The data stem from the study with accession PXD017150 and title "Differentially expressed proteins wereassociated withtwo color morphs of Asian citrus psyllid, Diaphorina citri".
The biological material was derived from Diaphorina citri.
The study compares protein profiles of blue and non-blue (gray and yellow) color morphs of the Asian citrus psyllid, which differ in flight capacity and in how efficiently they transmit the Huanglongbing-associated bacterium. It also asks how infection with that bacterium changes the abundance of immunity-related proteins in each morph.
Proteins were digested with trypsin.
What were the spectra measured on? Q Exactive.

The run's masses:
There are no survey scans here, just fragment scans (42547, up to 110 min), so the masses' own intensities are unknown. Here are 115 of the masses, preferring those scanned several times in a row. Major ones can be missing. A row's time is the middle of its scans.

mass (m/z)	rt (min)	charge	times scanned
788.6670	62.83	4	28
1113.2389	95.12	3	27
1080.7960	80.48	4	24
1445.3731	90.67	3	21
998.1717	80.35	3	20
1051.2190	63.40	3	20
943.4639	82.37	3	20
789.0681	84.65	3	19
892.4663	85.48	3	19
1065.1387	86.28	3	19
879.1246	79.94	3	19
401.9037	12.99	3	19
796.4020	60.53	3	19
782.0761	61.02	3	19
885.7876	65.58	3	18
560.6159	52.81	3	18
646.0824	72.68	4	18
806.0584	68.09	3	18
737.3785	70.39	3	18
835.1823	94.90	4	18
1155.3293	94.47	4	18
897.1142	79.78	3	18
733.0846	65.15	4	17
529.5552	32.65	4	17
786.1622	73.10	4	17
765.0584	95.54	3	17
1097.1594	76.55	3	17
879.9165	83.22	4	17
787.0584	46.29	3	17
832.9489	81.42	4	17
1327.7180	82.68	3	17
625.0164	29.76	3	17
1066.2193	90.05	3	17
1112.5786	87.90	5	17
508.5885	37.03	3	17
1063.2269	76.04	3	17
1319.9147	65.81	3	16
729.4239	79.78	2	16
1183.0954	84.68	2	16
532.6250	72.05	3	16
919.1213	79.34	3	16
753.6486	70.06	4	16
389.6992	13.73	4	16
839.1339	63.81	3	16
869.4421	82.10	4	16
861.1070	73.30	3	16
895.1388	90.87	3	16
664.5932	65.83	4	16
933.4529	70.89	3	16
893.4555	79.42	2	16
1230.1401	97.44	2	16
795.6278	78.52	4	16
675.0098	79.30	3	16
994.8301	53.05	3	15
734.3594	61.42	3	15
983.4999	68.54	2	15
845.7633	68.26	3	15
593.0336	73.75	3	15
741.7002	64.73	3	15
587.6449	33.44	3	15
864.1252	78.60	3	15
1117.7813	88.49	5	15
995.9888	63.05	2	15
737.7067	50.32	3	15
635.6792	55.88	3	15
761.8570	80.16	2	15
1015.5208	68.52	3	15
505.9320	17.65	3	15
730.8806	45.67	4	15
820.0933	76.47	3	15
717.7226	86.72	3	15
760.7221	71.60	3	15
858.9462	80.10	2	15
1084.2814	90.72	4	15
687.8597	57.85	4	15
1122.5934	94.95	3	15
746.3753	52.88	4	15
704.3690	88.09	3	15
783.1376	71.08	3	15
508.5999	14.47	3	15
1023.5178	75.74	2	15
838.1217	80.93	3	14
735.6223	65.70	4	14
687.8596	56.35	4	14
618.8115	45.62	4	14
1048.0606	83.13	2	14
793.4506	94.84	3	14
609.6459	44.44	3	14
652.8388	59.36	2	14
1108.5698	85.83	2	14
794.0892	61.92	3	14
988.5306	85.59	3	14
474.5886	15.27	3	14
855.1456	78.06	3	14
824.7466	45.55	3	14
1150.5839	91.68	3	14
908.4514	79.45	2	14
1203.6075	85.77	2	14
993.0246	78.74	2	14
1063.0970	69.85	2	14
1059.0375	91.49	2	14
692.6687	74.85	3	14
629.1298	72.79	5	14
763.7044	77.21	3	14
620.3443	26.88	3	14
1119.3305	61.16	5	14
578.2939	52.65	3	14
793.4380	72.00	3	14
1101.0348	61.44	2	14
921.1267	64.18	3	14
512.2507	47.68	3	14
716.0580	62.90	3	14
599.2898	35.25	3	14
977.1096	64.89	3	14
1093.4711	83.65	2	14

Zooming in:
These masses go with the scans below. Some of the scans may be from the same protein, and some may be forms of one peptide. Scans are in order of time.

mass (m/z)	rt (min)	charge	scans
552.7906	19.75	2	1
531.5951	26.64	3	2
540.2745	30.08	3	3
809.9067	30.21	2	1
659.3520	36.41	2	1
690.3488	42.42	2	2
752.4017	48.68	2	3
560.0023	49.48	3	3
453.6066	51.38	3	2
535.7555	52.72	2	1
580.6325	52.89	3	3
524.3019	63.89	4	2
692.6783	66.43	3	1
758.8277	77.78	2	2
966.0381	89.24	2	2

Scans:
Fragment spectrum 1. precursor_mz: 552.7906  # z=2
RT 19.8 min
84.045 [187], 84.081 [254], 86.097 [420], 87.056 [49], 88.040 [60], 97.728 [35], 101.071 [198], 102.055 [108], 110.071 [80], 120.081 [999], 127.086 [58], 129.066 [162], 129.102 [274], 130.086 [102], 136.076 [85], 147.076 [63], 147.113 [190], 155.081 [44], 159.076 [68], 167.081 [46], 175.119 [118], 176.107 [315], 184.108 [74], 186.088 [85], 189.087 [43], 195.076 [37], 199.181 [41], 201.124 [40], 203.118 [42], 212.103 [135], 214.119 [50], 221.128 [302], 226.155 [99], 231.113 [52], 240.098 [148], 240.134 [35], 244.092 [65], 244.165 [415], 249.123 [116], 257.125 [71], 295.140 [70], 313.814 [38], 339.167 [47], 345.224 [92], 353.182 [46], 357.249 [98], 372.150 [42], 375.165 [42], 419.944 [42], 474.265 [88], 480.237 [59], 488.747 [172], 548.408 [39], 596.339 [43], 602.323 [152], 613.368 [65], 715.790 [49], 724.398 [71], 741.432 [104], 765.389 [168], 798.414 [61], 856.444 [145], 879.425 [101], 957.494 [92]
Labelled peaks: 147.11 [y1], 244.17 [y2], 357.25 [y3], 613.37 [y5], 741.43 [y6], 856.44 [y7], 957.49 [y8], 249.12 [b2], 129.10 [y1-H2O], 130.09 [y1-NH3], 226.16 [y2-H2O], 596.34 [y5-NH3], 724.40 [y6-NH3], 231.11 [b2-H2O], 221.13 [a2], 244.09 [int. DQ], 257.13 [int. QQ], 372.15 [int. DQQ], 84.05 [imm(Q-NH3)], 84.08 [imm(K-NH3)], 86.10 [imm(L/I)], 88.04 [imm(D)], 101.07 [imm(Q)], 120.08 [imm(F)]
Peptide candidates: {"FTDQQQLPK": "high, 99%"}

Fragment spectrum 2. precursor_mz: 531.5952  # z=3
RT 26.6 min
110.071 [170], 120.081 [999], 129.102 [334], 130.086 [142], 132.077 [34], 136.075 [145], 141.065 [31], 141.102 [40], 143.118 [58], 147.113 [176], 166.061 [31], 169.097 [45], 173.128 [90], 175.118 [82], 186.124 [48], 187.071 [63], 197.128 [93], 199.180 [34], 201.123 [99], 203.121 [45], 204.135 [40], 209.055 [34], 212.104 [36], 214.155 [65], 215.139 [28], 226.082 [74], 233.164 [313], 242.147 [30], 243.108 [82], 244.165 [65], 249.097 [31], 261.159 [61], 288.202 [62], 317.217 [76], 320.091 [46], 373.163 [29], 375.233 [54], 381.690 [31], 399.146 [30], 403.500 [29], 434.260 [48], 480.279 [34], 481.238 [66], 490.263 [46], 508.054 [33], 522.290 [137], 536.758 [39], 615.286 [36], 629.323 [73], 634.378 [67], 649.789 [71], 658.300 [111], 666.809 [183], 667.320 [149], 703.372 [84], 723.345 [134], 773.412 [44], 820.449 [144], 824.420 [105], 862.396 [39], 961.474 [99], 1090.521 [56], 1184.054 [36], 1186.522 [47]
Labelled peaks: 147.11 [y1], 317.22 [y3], 480.28 [y4], 824.42 [y7], 961.47 [y8], 481.24 [y8++], 1090.52 [y9], 666.81 [y11++], 723.35 [y12++], 261.16 [b2], 129.10 [y1-H2O], 130.09 [y1-NH3], 536.76 [y9-H2O++], 233.16 [a2], 243.11 [int. NQ], 110.07 [imm(H)], 120.08 [imm(F)], 136.08 [imm(Y)]
Peptide candidates: {"FLNQEHDTQYGIK": "high, 99%"}

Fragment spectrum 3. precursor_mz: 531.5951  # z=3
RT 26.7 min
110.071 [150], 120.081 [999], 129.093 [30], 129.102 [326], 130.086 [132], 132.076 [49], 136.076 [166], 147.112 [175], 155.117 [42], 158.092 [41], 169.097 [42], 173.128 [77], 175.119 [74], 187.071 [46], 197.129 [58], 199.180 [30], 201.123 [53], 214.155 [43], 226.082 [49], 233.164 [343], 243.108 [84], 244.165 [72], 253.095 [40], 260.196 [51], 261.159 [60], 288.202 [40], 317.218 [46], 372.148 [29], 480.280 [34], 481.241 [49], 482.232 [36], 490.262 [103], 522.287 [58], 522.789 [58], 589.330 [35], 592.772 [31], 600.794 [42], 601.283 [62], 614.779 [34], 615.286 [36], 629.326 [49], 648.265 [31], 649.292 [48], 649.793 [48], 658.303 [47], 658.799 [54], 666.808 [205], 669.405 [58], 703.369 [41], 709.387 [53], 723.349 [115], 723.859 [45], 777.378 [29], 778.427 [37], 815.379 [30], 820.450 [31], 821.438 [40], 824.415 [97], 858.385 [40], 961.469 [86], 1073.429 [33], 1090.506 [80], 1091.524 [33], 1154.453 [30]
Same precursor as scan 2 and at about the same time. Shared peaks include that scan's y3, y4, y7, y8, y8++, y9, y11++ and y12++.
Labelled peaks: 147.11 [y1], 260.20 [y2], 317.22 [y3], 480.28 [y4], 709.39 [y6], 824.42 [y7], 961.47 [y8], 481.24 [y8++], 1090.51 [y9], 666.81 [y11++], 723.35 [y12++], 261.16 [b2], 129.10 [y1-H2O], 130.09 [y1-NH3], 601.28 [y10-NH3++], 658.30 [y11-NH3++], 233.16 [a2], 243.11 [int. NQ], 253.10 [int. HD], 372.15 [int. NQE], 110.07 [imm(H)], 120.08 [imm(F)], 136.08 [imm(Y)], 658.80 [y11-NH3++ isotope]
Peptide candidates: {"FLNQEHDTQYGIK": "high, 99%"}

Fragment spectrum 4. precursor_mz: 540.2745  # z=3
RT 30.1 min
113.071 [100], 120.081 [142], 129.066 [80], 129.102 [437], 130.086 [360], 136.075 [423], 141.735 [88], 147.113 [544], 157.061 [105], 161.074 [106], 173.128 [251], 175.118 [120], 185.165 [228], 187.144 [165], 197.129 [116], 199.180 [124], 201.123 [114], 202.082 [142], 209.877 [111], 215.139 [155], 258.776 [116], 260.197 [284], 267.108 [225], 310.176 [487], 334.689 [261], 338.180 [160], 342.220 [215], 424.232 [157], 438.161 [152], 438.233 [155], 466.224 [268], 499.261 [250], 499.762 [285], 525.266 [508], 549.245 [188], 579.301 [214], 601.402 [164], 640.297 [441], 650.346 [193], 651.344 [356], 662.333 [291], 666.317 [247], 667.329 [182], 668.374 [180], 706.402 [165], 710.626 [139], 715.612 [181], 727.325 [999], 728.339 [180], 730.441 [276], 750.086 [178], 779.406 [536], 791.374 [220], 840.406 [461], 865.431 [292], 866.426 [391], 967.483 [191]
Labelled peaks: 147.11 [y1], 310.18 [y2], 438.23 [y4], 525.27 [y5], 640.30 [y6], 727.33 [y7], 840.41 [y8], 201.12 [b2], 651.34 [b6], 779.41 [b7], 129.10 [y1-H2O], 130.09 [y1-NH3], 728.34 [b14-NH3++], 173.13 [a2], 129.07 [int. GA], 267.11 [int. HE], 338.18 [int. SIH], 136.08 [imm(Y)]
Peptide candidates: {"LSIHEAQLSDSGAYK": "high, 99%"}

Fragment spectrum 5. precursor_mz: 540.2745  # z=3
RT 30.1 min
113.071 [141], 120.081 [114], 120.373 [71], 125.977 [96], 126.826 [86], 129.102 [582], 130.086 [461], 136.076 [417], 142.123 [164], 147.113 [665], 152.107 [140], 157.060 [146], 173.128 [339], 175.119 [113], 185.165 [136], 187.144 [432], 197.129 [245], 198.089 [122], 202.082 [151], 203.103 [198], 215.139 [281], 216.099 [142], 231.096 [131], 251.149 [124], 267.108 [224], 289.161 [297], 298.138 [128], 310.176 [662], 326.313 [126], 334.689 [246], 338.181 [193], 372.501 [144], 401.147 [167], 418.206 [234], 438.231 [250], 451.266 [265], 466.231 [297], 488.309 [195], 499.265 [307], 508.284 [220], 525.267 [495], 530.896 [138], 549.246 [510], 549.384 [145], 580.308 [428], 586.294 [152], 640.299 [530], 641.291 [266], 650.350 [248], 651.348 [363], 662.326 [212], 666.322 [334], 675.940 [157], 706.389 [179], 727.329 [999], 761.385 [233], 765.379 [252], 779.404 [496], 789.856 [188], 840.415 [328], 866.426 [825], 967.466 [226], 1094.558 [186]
The same precursor as scan 4 and at about the same time. Recurring here: scan 4's b7, y1, y2, y4, y5, y6, y7 and y8.
Labelled peaks: 147.11 [y1], 310.18 [y2], 438.23 [y4], 525.27 [y5], 640.30 [y6], 727.33 [y7], 840.42 [y8], 451.27 [b4], 580.31 [b5], 651.35 [b6], 779.40 [b7], 1094.56 [b10], 129.10 [y1-H2O], 130.09 [y1-NH3], 761.39 [b7-H2O], 173.13 [a2], 198.09 [int. SGA-H2O], 216.10 [int. SGA], 251.15 [int. IH], 267.11 [int. HE], 338.18 [int. SIH], 136.08 [imm(Y)]
Peptide candidates: {"LSIHEAQLSDSGAYK": "high, 99%"}

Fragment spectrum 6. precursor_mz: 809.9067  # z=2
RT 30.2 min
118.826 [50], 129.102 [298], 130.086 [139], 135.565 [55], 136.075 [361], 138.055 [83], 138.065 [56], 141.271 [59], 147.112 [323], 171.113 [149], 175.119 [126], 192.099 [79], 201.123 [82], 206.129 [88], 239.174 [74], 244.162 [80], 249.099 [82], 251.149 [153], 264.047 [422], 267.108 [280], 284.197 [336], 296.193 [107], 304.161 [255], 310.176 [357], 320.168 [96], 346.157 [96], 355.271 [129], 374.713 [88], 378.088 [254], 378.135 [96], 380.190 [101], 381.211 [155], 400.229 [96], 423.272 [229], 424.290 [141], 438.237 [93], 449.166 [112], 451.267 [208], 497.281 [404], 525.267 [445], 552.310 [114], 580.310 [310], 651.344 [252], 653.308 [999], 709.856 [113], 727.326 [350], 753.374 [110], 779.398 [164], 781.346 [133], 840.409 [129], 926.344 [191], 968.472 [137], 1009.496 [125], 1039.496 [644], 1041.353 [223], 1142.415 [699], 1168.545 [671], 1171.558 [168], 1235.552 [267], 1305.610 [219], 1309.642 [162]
Same neutral mass as scan 4, at another charge and at about the same time. Shared peaks include scan 4's b6, b7, y1, y2, y4, y5, y7 and y8.
Labelled peaks: 147.11 [y1], 310.18 [y2], 381.21 [y3], 438.24 [y4], 525.27 [y5], 727.33 [y7], 840.41 [y8], 968.47 [y9], 1039.50 [y10], 1168.55 [y11], 1305.61 [y12], 653.31 [y12++], 709.86 [y13++], 753.37 [y14++], 201.12 [b2], 451.27 [b4], 580.31 [b5], 651.34 [b6], 779.40 [b7], 1309.64 [b13], 129.10 [y1-H2O], 130.09 [y1-NH3], 296.19 [b3-H2O], 423.27 [a4], 249.10 [int. HE-H2O], 251.15 [int. IH], 267.11 [int. HE], 380.19 [int. IHE], 136.08 [imm(Y)]
Peptide candidates: {"LSIHEAQLSDSGAYK": "high, 99%"}

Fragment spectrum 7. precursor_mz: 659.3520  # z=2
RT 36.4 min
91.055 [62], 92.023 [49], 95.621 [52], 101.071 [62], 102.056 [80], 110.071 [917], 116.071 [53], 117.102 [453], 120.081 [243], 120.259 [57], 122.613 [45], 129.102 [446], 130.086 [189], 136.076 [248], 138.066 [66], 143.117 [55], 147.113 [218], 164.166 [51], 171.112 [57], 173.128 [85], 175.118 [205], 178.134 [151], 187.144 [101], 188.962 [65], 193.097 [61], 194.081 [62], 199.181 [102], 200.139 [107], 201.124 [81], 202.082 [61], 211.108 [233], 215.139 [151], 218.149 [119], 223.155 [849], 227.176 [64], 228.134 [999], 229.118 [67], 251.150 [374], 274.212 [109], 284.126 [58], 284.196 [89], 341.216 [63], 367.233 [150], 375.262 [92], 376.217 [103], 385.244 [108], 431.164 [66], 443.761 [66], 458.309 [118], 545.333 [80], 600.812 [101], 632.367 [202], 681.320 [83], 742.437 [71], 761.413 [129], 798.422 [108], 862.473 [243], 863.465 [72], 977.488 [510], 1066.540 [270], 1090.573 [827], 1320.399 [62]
Labelled peaks: 175.12 [y1], 458.31 [y4], 545.33 [y5], 632.37 [y6], 761.41 [y7], 862.47 [y8], 977.49 [y9], 1090.57 [y10], 228.13 [b2], 341.22 [b3], 600.81 [y11-H2O++], 211.11 [b2-NH3], 200.14 [a2], 284.20 [int. GIL], 101.07 [imm(Q)], 102.06 [imm(E)]
Peptide candidates: {"VQIDTESSGILR": "high, 99%"}

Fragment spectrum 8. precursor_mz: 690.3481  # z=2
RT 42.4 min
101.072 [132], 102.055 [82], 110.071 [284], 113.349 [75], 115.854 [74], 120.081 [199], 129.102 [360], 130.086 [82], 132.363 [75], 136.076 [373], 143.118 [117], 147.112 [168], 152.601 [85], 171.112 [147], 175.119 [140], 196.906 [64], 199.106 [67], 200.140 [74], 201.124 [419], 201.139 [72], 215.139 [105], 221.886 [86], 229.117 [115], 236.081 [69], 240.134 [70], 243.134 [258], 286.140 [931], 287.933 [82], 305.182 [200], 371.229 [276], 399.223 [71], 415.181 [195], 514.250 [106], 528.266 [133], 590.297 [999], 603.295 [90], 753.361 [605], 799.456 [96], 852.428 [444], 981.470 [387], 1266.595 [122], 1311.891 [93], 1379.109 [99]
Labelled peaks: 147.11 [y1], 305.18 [y3], 590.30 [y6], 753.36 [y7], 852.43 [y8], 981.47 [y9], 1266.60 [y12], 171.11 [b2], 286.14 [b3], 399.22 [b4], 528.27 [b5], 129.10 [y1-H2O], 130.09 [y1-NH3], 200.14 [y2-H2O], 201.12 [y2-NH3], 143.12 [a2], 371.23 [a4], 215.14 [int. IE-CO], 229.12 [int. DI], 243.13 [int. IE], 415.18 [int. GDIE], 102.06 [imm(E)], 136.08 [imm(Y)]
Peptide candidates: {"IGDIEVYPGMSAK": "high, 99%"}

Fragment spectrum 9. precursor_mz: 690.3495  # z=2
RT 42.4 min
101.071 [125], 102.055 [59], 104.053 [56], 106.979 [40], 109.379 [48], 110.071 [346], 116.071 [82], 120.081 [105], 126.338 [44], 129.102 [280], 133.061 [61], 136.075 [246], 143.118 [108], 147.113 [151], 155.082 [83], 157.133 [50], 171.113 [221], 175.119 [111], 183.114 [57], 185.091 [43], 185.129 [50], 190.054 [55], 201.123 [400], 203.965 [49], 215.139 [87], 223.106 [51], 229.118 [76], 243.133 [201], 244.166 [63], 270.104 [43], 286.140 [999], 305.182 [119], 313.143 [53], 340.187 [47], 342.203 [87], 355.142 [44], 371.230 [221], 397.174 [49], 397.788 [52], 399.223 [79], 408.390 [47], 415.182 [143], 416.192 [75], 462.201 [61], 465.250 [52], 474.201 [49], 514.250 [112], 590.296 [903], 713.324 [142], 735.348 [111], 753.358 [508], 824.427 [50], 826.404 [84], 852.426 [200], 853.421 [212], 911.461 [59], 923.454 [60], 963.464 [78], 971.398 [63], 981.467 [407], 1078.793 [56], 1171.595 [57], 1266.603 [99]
The same precursor as scan 8 and at about the same time. Shared peaks include that scan's b4, y1, y3, y6, y7, y8, y9 and y12.
Labelled peaks: 147.11 [y1], 305.18 [y3], 590.30 [y6], 753.36 [y7], 852.43 [y8], 981.47 [y9], 1266.60 [y12], 171.11 [b2], 286.14 [b3], 399.22 [b4], 129.10 [y1-H2O], 201.12 [y2-NH3], 735.35 [y7-H2O], 963.46 [y9-H2O], 143.12 [a2], 371.23 [a4], 155.08 [int. PG], 215.14 [int. IE-CO], 229.12 [int. DI], 243.13 [int. IE], 342.20 [int. IEV], 415.18 [int. GDIE], 102.06 [imm(E)], 104.05 [imm(M)], 136.08 [imm(Y)]
Peptide candidates: {"IGDIEVYPGMSAK": "high, 99%"}

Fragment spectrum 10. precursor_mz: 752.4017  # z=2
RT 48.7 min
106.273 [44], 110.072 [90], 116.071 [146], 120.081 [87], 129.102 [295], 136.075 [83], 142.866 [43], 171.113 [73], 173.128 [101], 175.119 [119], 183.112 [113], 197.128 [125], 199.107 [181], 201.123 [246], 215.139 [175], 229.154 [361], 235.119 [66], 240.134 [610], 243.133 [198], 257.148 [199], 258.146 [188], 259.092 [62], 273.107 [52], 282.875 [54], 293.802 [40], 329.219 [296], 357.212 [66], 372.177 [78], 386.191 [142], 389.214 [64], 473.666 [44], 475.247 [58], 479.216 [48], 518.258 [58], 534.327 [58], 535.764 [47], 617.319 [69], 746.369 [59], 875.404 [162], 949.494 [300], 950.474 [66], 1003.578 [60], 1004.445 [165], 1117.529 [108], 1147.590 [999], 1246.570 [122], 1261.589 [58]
Labelled peaks: 175.12 [y1], 949.49 [y7], 475.25 [y7++], 1147.59 [y9], 201.12 [b2], 258.15 [b3], 357.21 [b4], 183.11 [b2-H2O], 240.13 [b3-H2O], 173.13 [a2], 329.22 [a4], 171.11 [int. PT-CO], 197.13 [int. VP], 199.11 [int. PT], 136.08 [imm(Y)]
Peptide candidates: {"VTGVPTPTVQWYR": "fairly high, 90%"}

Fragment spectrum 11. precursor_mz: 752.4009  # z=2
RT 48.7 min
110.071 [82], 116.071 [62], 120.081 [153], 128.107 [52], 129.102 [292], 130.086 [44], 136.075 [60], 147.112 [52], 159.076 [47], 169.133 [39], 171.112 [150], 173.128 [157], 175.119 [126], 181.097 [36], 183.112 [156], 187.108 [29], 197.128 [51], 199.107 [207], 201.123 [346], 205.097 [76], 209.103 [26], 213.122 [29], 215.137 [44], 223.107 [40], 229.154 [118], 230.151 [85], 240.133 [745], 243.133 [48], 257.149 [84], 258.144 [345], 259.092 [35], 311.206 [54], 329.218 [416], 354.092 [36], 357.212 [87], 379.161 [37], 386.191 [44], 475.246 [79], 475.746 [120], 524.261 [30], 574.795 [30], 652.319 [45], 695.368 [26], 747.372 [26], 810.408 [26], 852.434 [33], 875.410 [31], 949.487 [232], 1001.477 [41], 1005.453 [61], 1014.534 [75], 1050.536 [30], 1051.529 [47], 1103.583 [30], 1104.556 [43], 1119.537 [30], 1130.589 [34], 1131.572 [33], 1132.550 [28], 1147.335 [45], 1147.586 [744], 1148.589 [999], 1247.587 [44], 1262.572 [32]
Same precursor as scan 10 and at about the same time. The peaks in common include that scan's b2, b3, b4, y1, y7, y7++ and y9.
Labelled peaks: 175.12 [y1], 524.26 [y3], 652.32 [y4], 852.43 [y6], 949.49 [y7], 475.25 [y7++], 1050.54 [y8], 1147.59 [y9], 201.12 [b2], 258.14 [b3], 357.21 [b4], 183.11 [b2-H2O], 240.13 [b3-H2O], 173.13 [a2], 230.15 [a3], 329.22 [a4], 159.08 [int. TG], 169.13 [int. VP-CO], 171.11 [int. PT-CO], 181.10 [int. PT-H2O], 197.13 [int. VP], 199.11 [int. PT], 136.08 [imm(Y)], 1148.59 [y9 isotope]
Peptide candidates: {"VTGVPTPTVQWYR": "high, 99%"}

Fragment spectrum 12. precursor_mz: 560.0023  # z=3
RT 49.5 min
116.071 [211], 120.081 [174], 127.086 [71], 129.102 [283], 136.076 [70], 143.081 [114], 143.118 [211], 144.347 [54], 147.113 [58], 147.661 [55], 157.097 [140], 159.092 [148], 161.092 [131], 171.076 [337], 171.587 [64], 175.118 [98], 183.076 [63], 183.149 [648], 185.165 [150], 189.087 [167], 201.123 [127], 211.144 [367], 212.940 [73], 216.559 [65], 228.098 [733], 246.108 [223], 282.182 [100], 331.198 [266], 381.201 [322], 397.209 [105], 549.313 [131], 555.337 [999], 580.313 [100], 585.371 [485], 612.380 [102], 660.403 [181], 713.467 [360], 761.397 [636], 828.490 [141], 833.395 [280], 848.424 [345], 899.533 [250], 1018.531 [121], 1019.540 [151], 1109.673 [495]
Labelled peaks: 175.12 [y1], 585.37 [y5], 713.47 [y6], 828.49 [y7], 899.53 [y8], 1109.67 [y10], 555.34 [y10++], 660.40 [y12++], 189.09 [b2], 246.11 [b3], 171.08 [b2-H2O], 228.10 [b3-H2O], 161.09 [a2], 183.15 [int. IP-CO], 201.12 [int. IS], 211.14 [int. IP], 282.18 [int. PLA], 397.21 [int. PLAD]
Peptide candidates: {"STGIPLPLADKPIISR": "high, 99%"}

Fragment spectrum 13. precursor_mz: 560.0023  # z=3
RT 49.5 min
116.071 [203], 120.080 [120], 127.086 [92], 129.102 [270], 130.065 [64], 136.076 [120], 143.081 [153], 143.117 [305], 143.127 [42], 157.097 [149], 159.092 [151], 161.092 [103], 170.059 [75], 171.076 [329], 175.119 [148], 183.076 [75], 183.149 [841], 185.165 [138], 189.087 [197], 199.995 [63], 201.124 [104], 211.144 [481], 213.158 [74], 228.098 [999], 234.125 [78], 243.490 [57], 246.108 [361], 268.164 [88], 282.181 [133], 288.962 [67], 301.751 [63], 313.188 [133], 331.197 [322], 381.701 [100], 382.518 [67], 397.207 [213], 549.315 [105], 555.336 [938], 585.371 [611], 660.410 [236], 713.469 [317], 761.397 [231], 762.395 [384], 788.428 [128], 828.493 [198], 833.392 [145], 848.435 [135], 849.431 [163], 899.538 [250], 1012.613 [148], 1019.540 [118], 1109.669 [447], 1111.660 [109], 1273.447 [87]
The same precursor as scan 12 and at about the same time. Shared peaks include scan 12's y1, y5, y6, y7, y8, y10, y10++ and y12++.
Labelled peaks: 175.12 [y1], 585.37 [y5], 713.47 [y6], 828.49 [y7], 899.54 [y8], 1012.61 [y9], 1109.67 [y10], 555.34 [y10++], 660.41 [y12++], 189.09 [b2], 246.11 [b3], 171.08 [b2-H2O], 228.10 [b3-H2O], 161.09 [a2], 183.15 [int. IP-CO], 201.12 [int. IS], 211.14 [int. IP], 268.16 [int. GIP], 282.18 [int. PLA], 397.21 [int. PLAD]
Peptide candidates: {"STGIPLPLADKPIISR": "high, 99%"}

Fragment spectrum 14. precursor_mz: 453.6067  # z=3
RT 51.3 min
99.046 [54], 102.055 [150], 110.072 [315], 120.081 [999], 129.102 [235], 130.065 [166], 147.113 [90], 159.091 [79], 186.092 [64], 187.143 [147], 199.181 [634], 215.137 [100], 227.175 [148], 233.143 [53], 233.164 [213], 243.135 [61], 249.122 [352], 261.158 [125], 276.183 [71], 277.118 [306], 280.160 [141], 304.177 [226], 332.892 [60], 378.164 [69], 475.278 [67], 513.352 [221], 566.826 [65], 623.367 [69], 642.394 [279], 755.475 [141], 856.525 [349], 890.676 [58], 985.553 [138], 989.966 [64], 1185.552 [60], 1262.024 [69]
Labelled peaks: 147.11 [y1], 513.35 [y4], 642.39 [y5], 755.48 [y6], 856.53 [y7], 985.55 [y8], 566.83 [y9++], 623.37 [y10++], 227.18 [b2], 129.10 [y1-H2O], 199.18 [a2], 187.14 [int. TL-CO], 215.14 [int. TL], 233.16 [int. LF-CO], 243.14 [int. LE], 249.12 [int. FE-CO], 261.16 [int. LF], 277.12 [int. FE], 378.16 [int. FET], 102.06 [imm(E)], 120.08 [imm(F)]
Peptide candidates: {"LLFETLEIRPK": "high, 99%"}

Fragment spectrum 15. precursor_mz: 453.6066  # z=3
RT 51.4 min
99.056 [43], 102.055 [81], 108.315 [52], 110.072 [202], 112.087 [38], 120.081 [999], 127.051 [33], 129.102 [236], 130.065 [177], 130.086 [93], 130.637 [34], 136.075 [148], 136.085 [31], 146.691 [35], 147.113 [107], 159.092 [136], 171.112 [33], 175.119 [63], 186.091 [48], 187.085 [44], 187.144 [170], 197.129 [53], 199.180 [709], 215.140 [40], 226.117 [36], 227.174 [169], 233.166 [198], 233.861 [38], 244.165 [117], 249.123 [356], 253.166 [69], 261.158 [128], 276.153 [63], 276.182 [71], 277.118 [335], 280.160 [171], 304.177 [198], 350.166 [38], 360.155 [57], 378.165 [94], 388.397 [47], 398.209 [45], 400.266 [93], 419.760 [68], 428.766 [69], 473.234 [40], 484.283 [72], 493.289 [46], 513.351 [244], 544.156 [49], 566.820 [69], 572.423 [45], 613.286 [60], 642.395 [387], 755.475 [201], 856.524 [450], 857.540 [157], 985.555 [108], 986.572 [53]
Same precursor as scan 14 and at about the same time. Recurring here: scan 14's b2, y1, y4, y5, y6, y7, y8 and y9++.
Labelled peaks: 147.11 [y1], 244.17 [y2], 400.27 [y3], 513.35 [y4], 642.40 [y5], 755.48 [y6], 856.52 [y7], 428.77 [y7++], 985.56 [y8], 493.29 [y8++], 566.82 [y9++], 227.17 [b2], 129.10 [y1-H2O], 130.09 [y1-NH3], 419.76 [y7-H2O++], 484.28 [y8-H2O++], 199.18 [a2], 187.14 [int. TL-CO], 197.13 [int. TL-H2O], 215.14 [int. TL], 233.17 [int. LF-CO], 249.12 [int. FE-CO], 261.16 [int. LF], 277.12 [int. FE], 360.16 [int. FET-H2O], 378.17 [int. FET], 102.06 [imm(E)], 112.09 [imm(R-NH3)], 120.08 [imm(F)]
Peptide candidates: {"LLFETLEIRPK": "high, 99%"}

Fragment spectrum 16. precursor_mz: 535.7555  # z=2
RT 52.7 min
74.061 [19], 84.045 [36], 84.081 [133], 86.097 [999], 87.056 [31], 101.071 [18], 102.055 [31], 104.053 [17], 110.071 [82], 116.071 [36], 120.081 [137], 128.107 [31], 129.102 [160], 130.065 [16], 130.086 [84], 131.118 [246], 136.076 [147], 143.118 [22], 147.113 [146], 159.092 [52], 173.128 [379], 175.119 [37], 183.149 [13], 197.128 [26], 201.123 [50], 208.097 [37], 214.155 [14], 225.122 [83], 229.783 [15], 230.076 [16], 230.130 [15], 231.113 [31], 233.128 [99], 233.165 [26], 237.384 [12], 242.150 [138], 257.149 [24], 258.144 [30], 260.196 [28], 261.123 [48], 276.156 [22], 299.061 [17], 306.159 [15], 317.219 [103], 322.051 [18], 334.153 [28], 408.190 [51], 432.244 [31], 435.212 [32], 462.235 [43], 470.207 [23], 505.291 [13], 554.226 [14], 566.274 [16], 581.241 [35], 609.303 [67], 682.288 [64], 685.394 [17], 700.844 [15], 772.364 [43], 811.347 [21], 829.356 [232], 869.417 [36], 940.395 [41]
Labelled peaks: 147.11 [y1], 260.20 [y2], 317.22 [y3], 432.24 [y4], 581.24 [y5], 682.29 [y6], 829.36 [y7], 242.15 [b2], 129.10 [y1-H2O], 130.09 [y1-NH3], 811.35 [y7-H2O], 940.40 [y8-NH3], 470.21 [y8-H2O++], 225.12 [b2-NH3], 214.16 [a2], 322.05 [int. C[Methylthio]DG], 74.06 [imm(T)], 84.05 [imm(Q-NH3)], 84.08 [imm(K-NH3)], 86.10 [imm(L/I)], 101.07 [imm(Q)], 120.08 [imm(F)]
Peptide candidates: {"LQFTC[Methylthio]DGLK": "high, 99%"}
Likely also present: SIPYFWEK [z=2] - 201.12 [b2], 276.16 [y2], 462.24 [y3], 609.30 [y4], 772.36 [y5], 869.42 [y6]

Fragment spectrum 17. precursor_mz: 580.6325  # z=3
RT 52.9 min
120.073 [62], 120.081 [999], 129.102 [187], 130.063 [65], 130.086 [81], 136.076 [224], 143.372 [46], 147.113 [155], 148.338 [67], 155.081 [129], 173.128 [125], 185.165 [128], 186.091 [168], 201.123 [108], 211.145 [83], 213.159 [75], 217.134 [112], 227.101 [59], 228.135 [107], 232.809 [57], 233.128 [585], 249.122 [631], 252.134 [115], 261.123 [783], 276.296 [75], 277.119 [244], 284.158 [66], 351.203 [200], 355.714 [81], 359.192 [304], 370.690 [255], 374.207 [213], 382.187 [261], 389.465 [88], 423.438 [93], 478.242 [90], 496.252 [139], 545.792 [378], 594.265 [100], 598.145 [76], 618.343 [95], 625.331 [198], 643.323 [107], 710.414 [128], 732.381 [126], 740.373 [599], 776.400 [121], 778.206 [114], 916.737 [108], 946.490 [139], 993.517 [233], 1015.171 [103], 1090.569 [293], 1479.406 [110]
Labelled peaks: 147.11 [y1], 359.19 [y3], 496.25 [y4], 643.32 [y5], 740.37 [y6], 370.69 [y6++], 993.52 [y9], 1090.57 [y10], 545.79 [y10++], 732.38 [y13++], 277.12 [b2], 129.10 [y1-H2O], 130.09 [y1-NH3], 478.24 [y4-H2O], 249.12 [a2], 155.08 [int. PG], 211.15 [int. LP], 227.10 [int. EP], 233.13 [int. PY-CO], 252.13 [int. PPG], 261.12 [int. PY], 351.20 [int. PPGV], 374.21 [int. PYL], 382.19 [int. PFH], 594.27 [int. PFHPD], 625.33 [int. PYLPPG], 120.08 [imm(F)], 136.08 [imm(Y)]
Peptide candidates: {"FEPYLPPGVPFHPDK": "high, 99%"}

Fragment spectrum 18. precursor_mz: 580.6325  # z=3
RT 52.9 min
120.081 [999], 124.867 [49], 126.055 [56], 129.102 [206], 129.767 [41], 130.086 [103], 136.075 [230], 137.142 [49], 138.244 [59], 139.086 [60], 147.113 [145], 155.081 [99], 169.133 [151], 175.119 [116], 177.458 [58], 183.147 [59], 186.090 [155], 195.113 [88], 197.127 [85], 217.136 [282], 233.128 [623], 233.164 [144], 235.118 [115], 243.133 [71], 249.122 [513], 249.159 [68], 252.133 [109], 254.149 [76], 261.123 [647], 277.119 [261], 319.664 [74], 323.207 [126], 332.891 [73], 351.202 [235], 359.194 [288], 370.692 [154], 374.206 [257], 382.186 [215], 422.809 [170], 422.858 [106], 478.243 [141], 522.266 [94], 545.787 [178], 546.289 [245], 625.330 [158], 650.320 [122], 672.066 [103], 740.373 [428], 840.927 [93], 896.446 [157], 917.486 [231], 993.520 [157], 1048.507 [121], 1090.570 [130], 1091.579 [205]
Same precursor as scan 17 and at about the same time. Recurring here: that scan's b2, y1, y3, y6, y6++, y9, y10 and y10++.
Labelled peaks: 147.11 [y1], 359.19 [y3], 740.37 [y6], 370.69 [y6++], 993.52 [y9], 1090.57 [y10], 545.79 [y10++], 277.12 [b2], 650.32 [b5], 129.10 [y1-H2O], 130.09 [y1-NH3], 478.24 [y4-H2O], 249.12 [a2], 155.08 [int. PG], 169.13 [int. VP-CO], 195.11 [int. PP], 197.13 [int. VP], 233.13 [int. PY-CO], 235.12 [int. HP], 252.13 [int. PPG], 254.15 [int. PGV], 261.12 [int. PY], 351.20 [int. PPGV], 374.21 [int. PYL], 382.19 [int. PFH], 120.08 [imm(F)], 136.08 [imm(Y)]
Peptide candidates: {"FEPYLPPGVPFHPDK": "high, 99%"}

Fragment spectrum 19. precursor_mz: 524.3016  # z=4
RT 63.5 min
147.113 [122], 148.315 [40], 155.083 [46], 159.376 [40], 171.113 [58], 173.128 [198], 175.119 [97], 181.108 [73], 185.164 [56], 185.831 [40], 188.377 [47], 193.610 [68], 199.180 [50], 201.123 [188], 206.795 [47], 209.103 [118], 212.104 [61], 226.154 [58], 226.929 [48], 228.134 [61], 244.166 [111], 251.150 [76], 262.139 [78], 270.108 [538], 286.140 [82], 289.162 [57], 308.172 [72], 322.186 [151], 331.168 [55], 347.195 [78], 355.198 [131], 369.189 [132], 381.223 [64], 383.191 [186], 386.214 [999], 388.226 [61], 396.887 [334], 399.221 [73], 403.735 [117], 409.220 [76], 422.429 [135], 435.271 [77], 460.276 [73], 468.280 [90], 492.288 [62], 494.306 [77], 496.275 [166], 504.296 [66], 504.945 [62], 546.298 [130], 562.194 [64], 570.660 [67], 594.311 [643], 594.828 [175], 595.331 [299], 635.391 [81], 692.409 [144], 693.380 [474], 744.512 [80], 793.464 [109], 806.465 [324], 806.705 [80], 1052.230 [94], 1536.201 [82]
Labelled peaks: 175.12 [y1], 289.16 [y3], 386.21 [y4], 193.61 [y4++], 262.14 [y5++], 594.31 [y6], 693.38 [y7], 347.20 [y7++], 806.47 [y8], 403.74 [y8++], 460.28 [y9++], 546.30 [y11++], 594.83 [y12++], 396.89 [y12+++], 570.66 [y17+++], 201.12 [b2], 635.39 [b6], 692.41 [b7], 369.19 [y4-NH3], 504.30 [b5-H2O], 173.13 [a2], 155.08 [int. PG], 171.11 [int. LG], 181.11 [int. AH-CO], 209.10 [int. AH], 212.10 [int. PGG], 251.15 [int. HL], 270.11 [int. PGD], 286.14 [int. GDL], 308.17 [int. HLG], 322.19 [int. IAH], 383.19 [int. PGDL], 399.22 [int. GDLL], 409.22 [int. SIAH], 435.27 [int. IAHL], 496.28 [int. PGDLL]
Peptide candidates: {"LSIAHLGLTPGDLLVAHPGGR": "high, 99%"}

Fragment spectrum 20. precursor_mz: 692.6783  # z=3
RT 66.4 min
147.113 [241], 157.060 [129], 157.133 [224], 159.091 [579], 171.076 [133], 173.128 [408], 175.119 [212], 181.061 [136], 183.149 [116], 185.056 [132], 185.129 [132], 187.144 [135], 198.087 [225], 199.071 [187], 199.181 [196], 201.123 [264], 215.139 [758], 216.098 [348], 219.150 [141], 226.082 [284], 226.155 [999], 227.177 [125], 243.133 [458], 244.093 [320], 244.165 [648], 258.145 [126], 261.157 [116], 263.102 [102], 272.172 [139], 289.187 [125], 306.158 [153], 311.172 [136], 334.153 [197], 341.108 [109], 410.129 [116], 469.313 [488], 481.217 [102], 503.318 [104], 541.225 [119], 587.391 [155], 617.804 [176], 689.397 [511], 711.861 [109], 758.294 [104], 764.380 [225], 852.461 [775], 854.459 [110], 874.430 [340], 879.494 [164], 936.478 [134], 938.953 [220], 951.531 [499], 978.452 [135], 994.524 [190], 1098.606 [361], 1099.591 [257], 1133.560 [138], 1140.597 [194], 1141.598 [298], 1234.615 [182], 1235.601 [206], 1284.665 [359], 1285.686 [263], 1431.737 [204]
Labelled peaks: 147.11 [y1], 244.17 [y2], 469.31 [y4], 689.40 [y6], 852.46 [y7], 951.53 [y8], 1098.61 [y9], 1284.67 [y10], 1431.74 [y11], 244.09 [b2], 226.16 [y2-H2O], 226.08 [b2-H2O], 341.11 [b3-NH3], 216.10 [a2], 159.09 [imm(W)]
Peptide candidates: {"NENSSLFWFVYGYPKPK": "high, 99%"}

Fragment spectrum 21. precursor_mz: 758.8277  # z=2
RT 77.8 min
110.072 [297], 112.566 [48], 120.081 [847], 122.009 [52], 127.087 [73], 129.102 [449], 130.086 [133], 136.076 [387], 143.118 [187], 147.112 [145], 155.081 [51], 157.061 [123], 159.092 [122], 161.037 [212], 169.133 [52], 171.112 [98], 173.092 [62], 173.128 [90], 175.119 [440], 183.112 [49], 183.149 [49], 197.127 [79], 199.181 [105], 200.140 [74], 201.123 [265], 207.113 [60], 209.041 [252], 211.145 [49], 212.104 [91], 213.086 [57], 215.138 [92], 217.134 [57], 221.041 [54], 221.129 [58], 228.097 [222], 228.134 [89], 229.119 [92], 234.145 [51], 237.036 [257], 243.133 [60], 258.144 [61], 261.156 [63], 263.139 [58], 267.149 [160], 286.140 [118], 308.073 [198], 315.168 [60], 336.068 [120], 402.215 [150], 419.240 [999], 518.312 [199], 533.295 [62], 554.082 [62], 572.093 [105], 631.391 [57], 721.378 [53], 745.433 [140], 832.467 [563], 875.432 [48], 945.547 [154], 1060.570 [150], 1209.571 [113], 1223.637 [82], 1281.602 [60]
Labelled peaks: 175.12 [y1], 419.24 [y3], 518.31 [y4], 631.39 [y5], 745.43 [y6], 832.47 [y7], 945.55 [y8], 1060.57 [y9], 1209.57 [y10], 237.04 [b2], 308.07 [b3], 572.09 [b5], 402.22 [y3-NH3], 554.08 [b5-H2O], 209.04 [a2], 169.13 [int. VP-CO], 173.13 [int. IS-CO], 183.11 [int. IS-H2O], 197.13 [int. VP], 200.14 [int. NL-CO], 201.12 [int. IS], 221.04 [int. C[Methylthio]A], 228.13 [int. NL], 229.12 [int. DI], 315.17 [int. ISN], 336.07 [int. AC[Methylthio]D], 120.08 [imm(F)]
Peptide candidates: {"SC[Methylthio]AC[Methylthio]DISNLVPFR": "high, 99%"}

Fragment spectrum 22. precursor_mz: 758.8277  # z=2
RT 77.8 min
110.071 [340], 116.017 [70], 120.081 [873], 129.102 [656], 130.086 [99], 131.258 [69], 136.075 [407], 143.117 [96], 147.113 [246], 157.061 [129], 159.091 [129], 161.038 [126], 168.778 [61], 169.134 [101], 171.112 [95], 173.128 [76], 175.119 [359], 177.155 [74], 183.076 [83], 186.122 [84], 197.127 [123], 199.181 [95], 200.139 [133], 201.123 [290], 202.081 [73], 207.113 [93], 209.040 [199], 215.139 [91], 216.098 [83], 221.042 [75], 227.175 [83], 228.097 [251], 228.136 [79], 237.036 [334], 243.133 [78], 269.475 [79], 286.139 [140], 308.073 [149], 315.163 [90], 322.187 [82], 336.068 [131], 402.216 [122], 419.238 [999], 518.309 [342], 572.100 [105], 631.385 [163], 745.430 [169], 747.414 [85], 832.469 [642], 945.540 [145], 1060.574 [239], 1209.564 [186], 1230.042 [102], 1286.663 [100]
Same precursor as scan 21 and at about the same time. Recurring here: scan 21's y3, y4, y5, y6, y7, y8, y9 and y10.
Labelled peaks: 175.12 [y1], 322.19 [y2], 419.24 [y3], 518.31 [y4], 631.39 [y5], 745.43 [y6], 832.47 [y7], 945.54 [y8], 1060.57 [y9], 1209.56 [y10], 237.04 [b2], 308.07 [b3], 572.10 [b5], 402.22 [y3-NH3], 209.04 [a2], 169.13 [int. VP-CO], 173.13 [int. IS-CO], 197.13 [int. VP], 201.12 [int. IS], 202.08 [int. SN], 221.04 [int. C[Methylthio]A], 315.16 [int. ISN], 336.07 [int. AC[Methylthio]D], 120.08 [imm(F)]
Peptide candidates: {"SC[Methylthio]AC[Methylthio]DISNLVPFR": "high, 99%"}

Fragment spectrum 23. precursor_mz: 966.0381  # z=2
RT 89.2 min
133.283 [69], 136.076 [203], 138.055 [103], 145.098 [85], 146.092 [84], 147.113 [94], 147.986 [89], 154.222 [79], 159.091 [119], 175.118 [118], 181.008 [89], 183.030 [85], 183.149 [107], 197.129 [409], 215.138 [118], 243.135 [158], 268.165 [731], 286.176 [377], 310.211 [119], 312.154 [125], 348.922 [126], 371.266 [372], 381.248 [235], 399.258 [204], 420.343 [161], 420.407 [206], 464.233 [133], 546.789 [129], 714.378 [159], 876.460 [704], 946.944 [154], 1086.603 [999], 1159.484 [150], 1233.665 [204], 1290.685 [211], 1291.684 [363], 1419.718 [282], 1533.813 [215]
Labelled peaks: 147.11 [y1], 464.23 [y3], 876.46 [y7], 1086.60 [y9], 1233.67 [y10], 1290.69 [y11], 1419.72 [y12], 215.14 [b2], 286.18 [b3], 399.26 [b4], 197.13 [b2-H2O], 268.17 [b3-H2O], 381.25 [b4-H2O], 371.27 [a4], 243.14 [int. IE], 159.09 [imm(W)]
Peptide candidates: {"LTALIEGFPIPTITWMK": "high, 99%"}

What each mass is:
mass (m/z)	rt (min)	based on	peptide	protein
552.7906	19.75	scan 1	FTDQQQLPK	LOW QUALITY PROTEIN: obscurin-like (A0A3Q0IPJ2)
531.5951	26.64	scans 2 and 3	FLNQEHDTQYGIK	LOW QUALITY PROTEIN: obscurin-like (A0A3Q0IPJ2)
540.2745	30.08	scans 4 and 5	LSIHEAQLSDSGAYK	LOW QUALITY PROTEIN: obscurin-like (A0A3Q0IPJ2)
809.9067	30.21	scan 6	LSIHEAQLSDSGAYK	LOW QUALITY PROTEIN: obscurin-like (A0A3Q0IPJ2)
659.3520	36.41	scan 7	VQIDTESSGILR	LOW QUALITY PROTEIN: obscurin-like (A0A3Q0IPJ2)
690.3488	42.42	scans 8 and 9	IGDIEVYPGMSAK	LOW QUALITY PROTEIN: obscurin-like (A0A3Q0IPJ2)
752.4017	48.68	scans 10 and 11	VTGVPTPTVQWYR	LOW QUALITY PROTEIN: obscurin-like (A0A3Q0IPJ2)
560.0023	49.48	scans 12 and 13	STGIPLPLADKPIISR	LOW QUALITY PROTEIN: obscurin-like (A0A3Q0IPJ2)
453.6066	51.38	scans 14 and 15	LLFETLEIRPK	LOW QUALITY PROTEIN: obscurin-like (A0A3Q0IPJ2)
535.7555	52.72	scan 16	LQFTC[Methylthio]DGLK	LOW QUALITY PROTEIN: obscurin-like (A0A3Q0IPJ2)
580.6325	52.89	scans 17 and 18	FEPYLPPGVPFHPDK	LOW QUALITY PROTEIN: obscurin-like (A0A3Q0IPJ2)
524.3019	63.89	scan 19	LSIAHLGLTPGDLLVAHPGGR	LOW QUALITY PROTEIN: obscurin-like (A0A3Q0IPJ2)
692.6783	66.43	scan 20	NENSSLFWFVYGYPKPK	LOW QUALITY PROTEIN: obscurin-like (A0A3Q0IPJ2)
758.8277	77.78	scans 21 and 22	SC[Methylthio]AC[Methylthio]DISNLVPFR	LOW QUALITY PROTEIN: obscurin-like (A0A3Q0IPJ2)
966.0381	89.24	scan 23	LTALIEGFPIPTITWMK	LOW QUALITY PROTEIN: obscurin-like (A0A3Q0IPJ2)

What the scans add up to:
- Scans 1, 2, 3, 4, 5, 6, 7, 8, 9, 10, 11, 12, 13, 14, 15, 16, 17, 18, 19, 20, 21, 22 and 23: 14 peptides of LOW QUALITY PROTEIN: obscurin-like (LOC103507575, A0A3Q0IPJ2). These scans cover residues 4002-4018, 4154-4168, 4262-4270, 4318-4326, 4335-4347, 4420-4432, 4460-4471, 4510-4520, 4535-4550, 4595-4607, 4642-4656, 4680-4709 and 5016-5036 of its 5659 residues.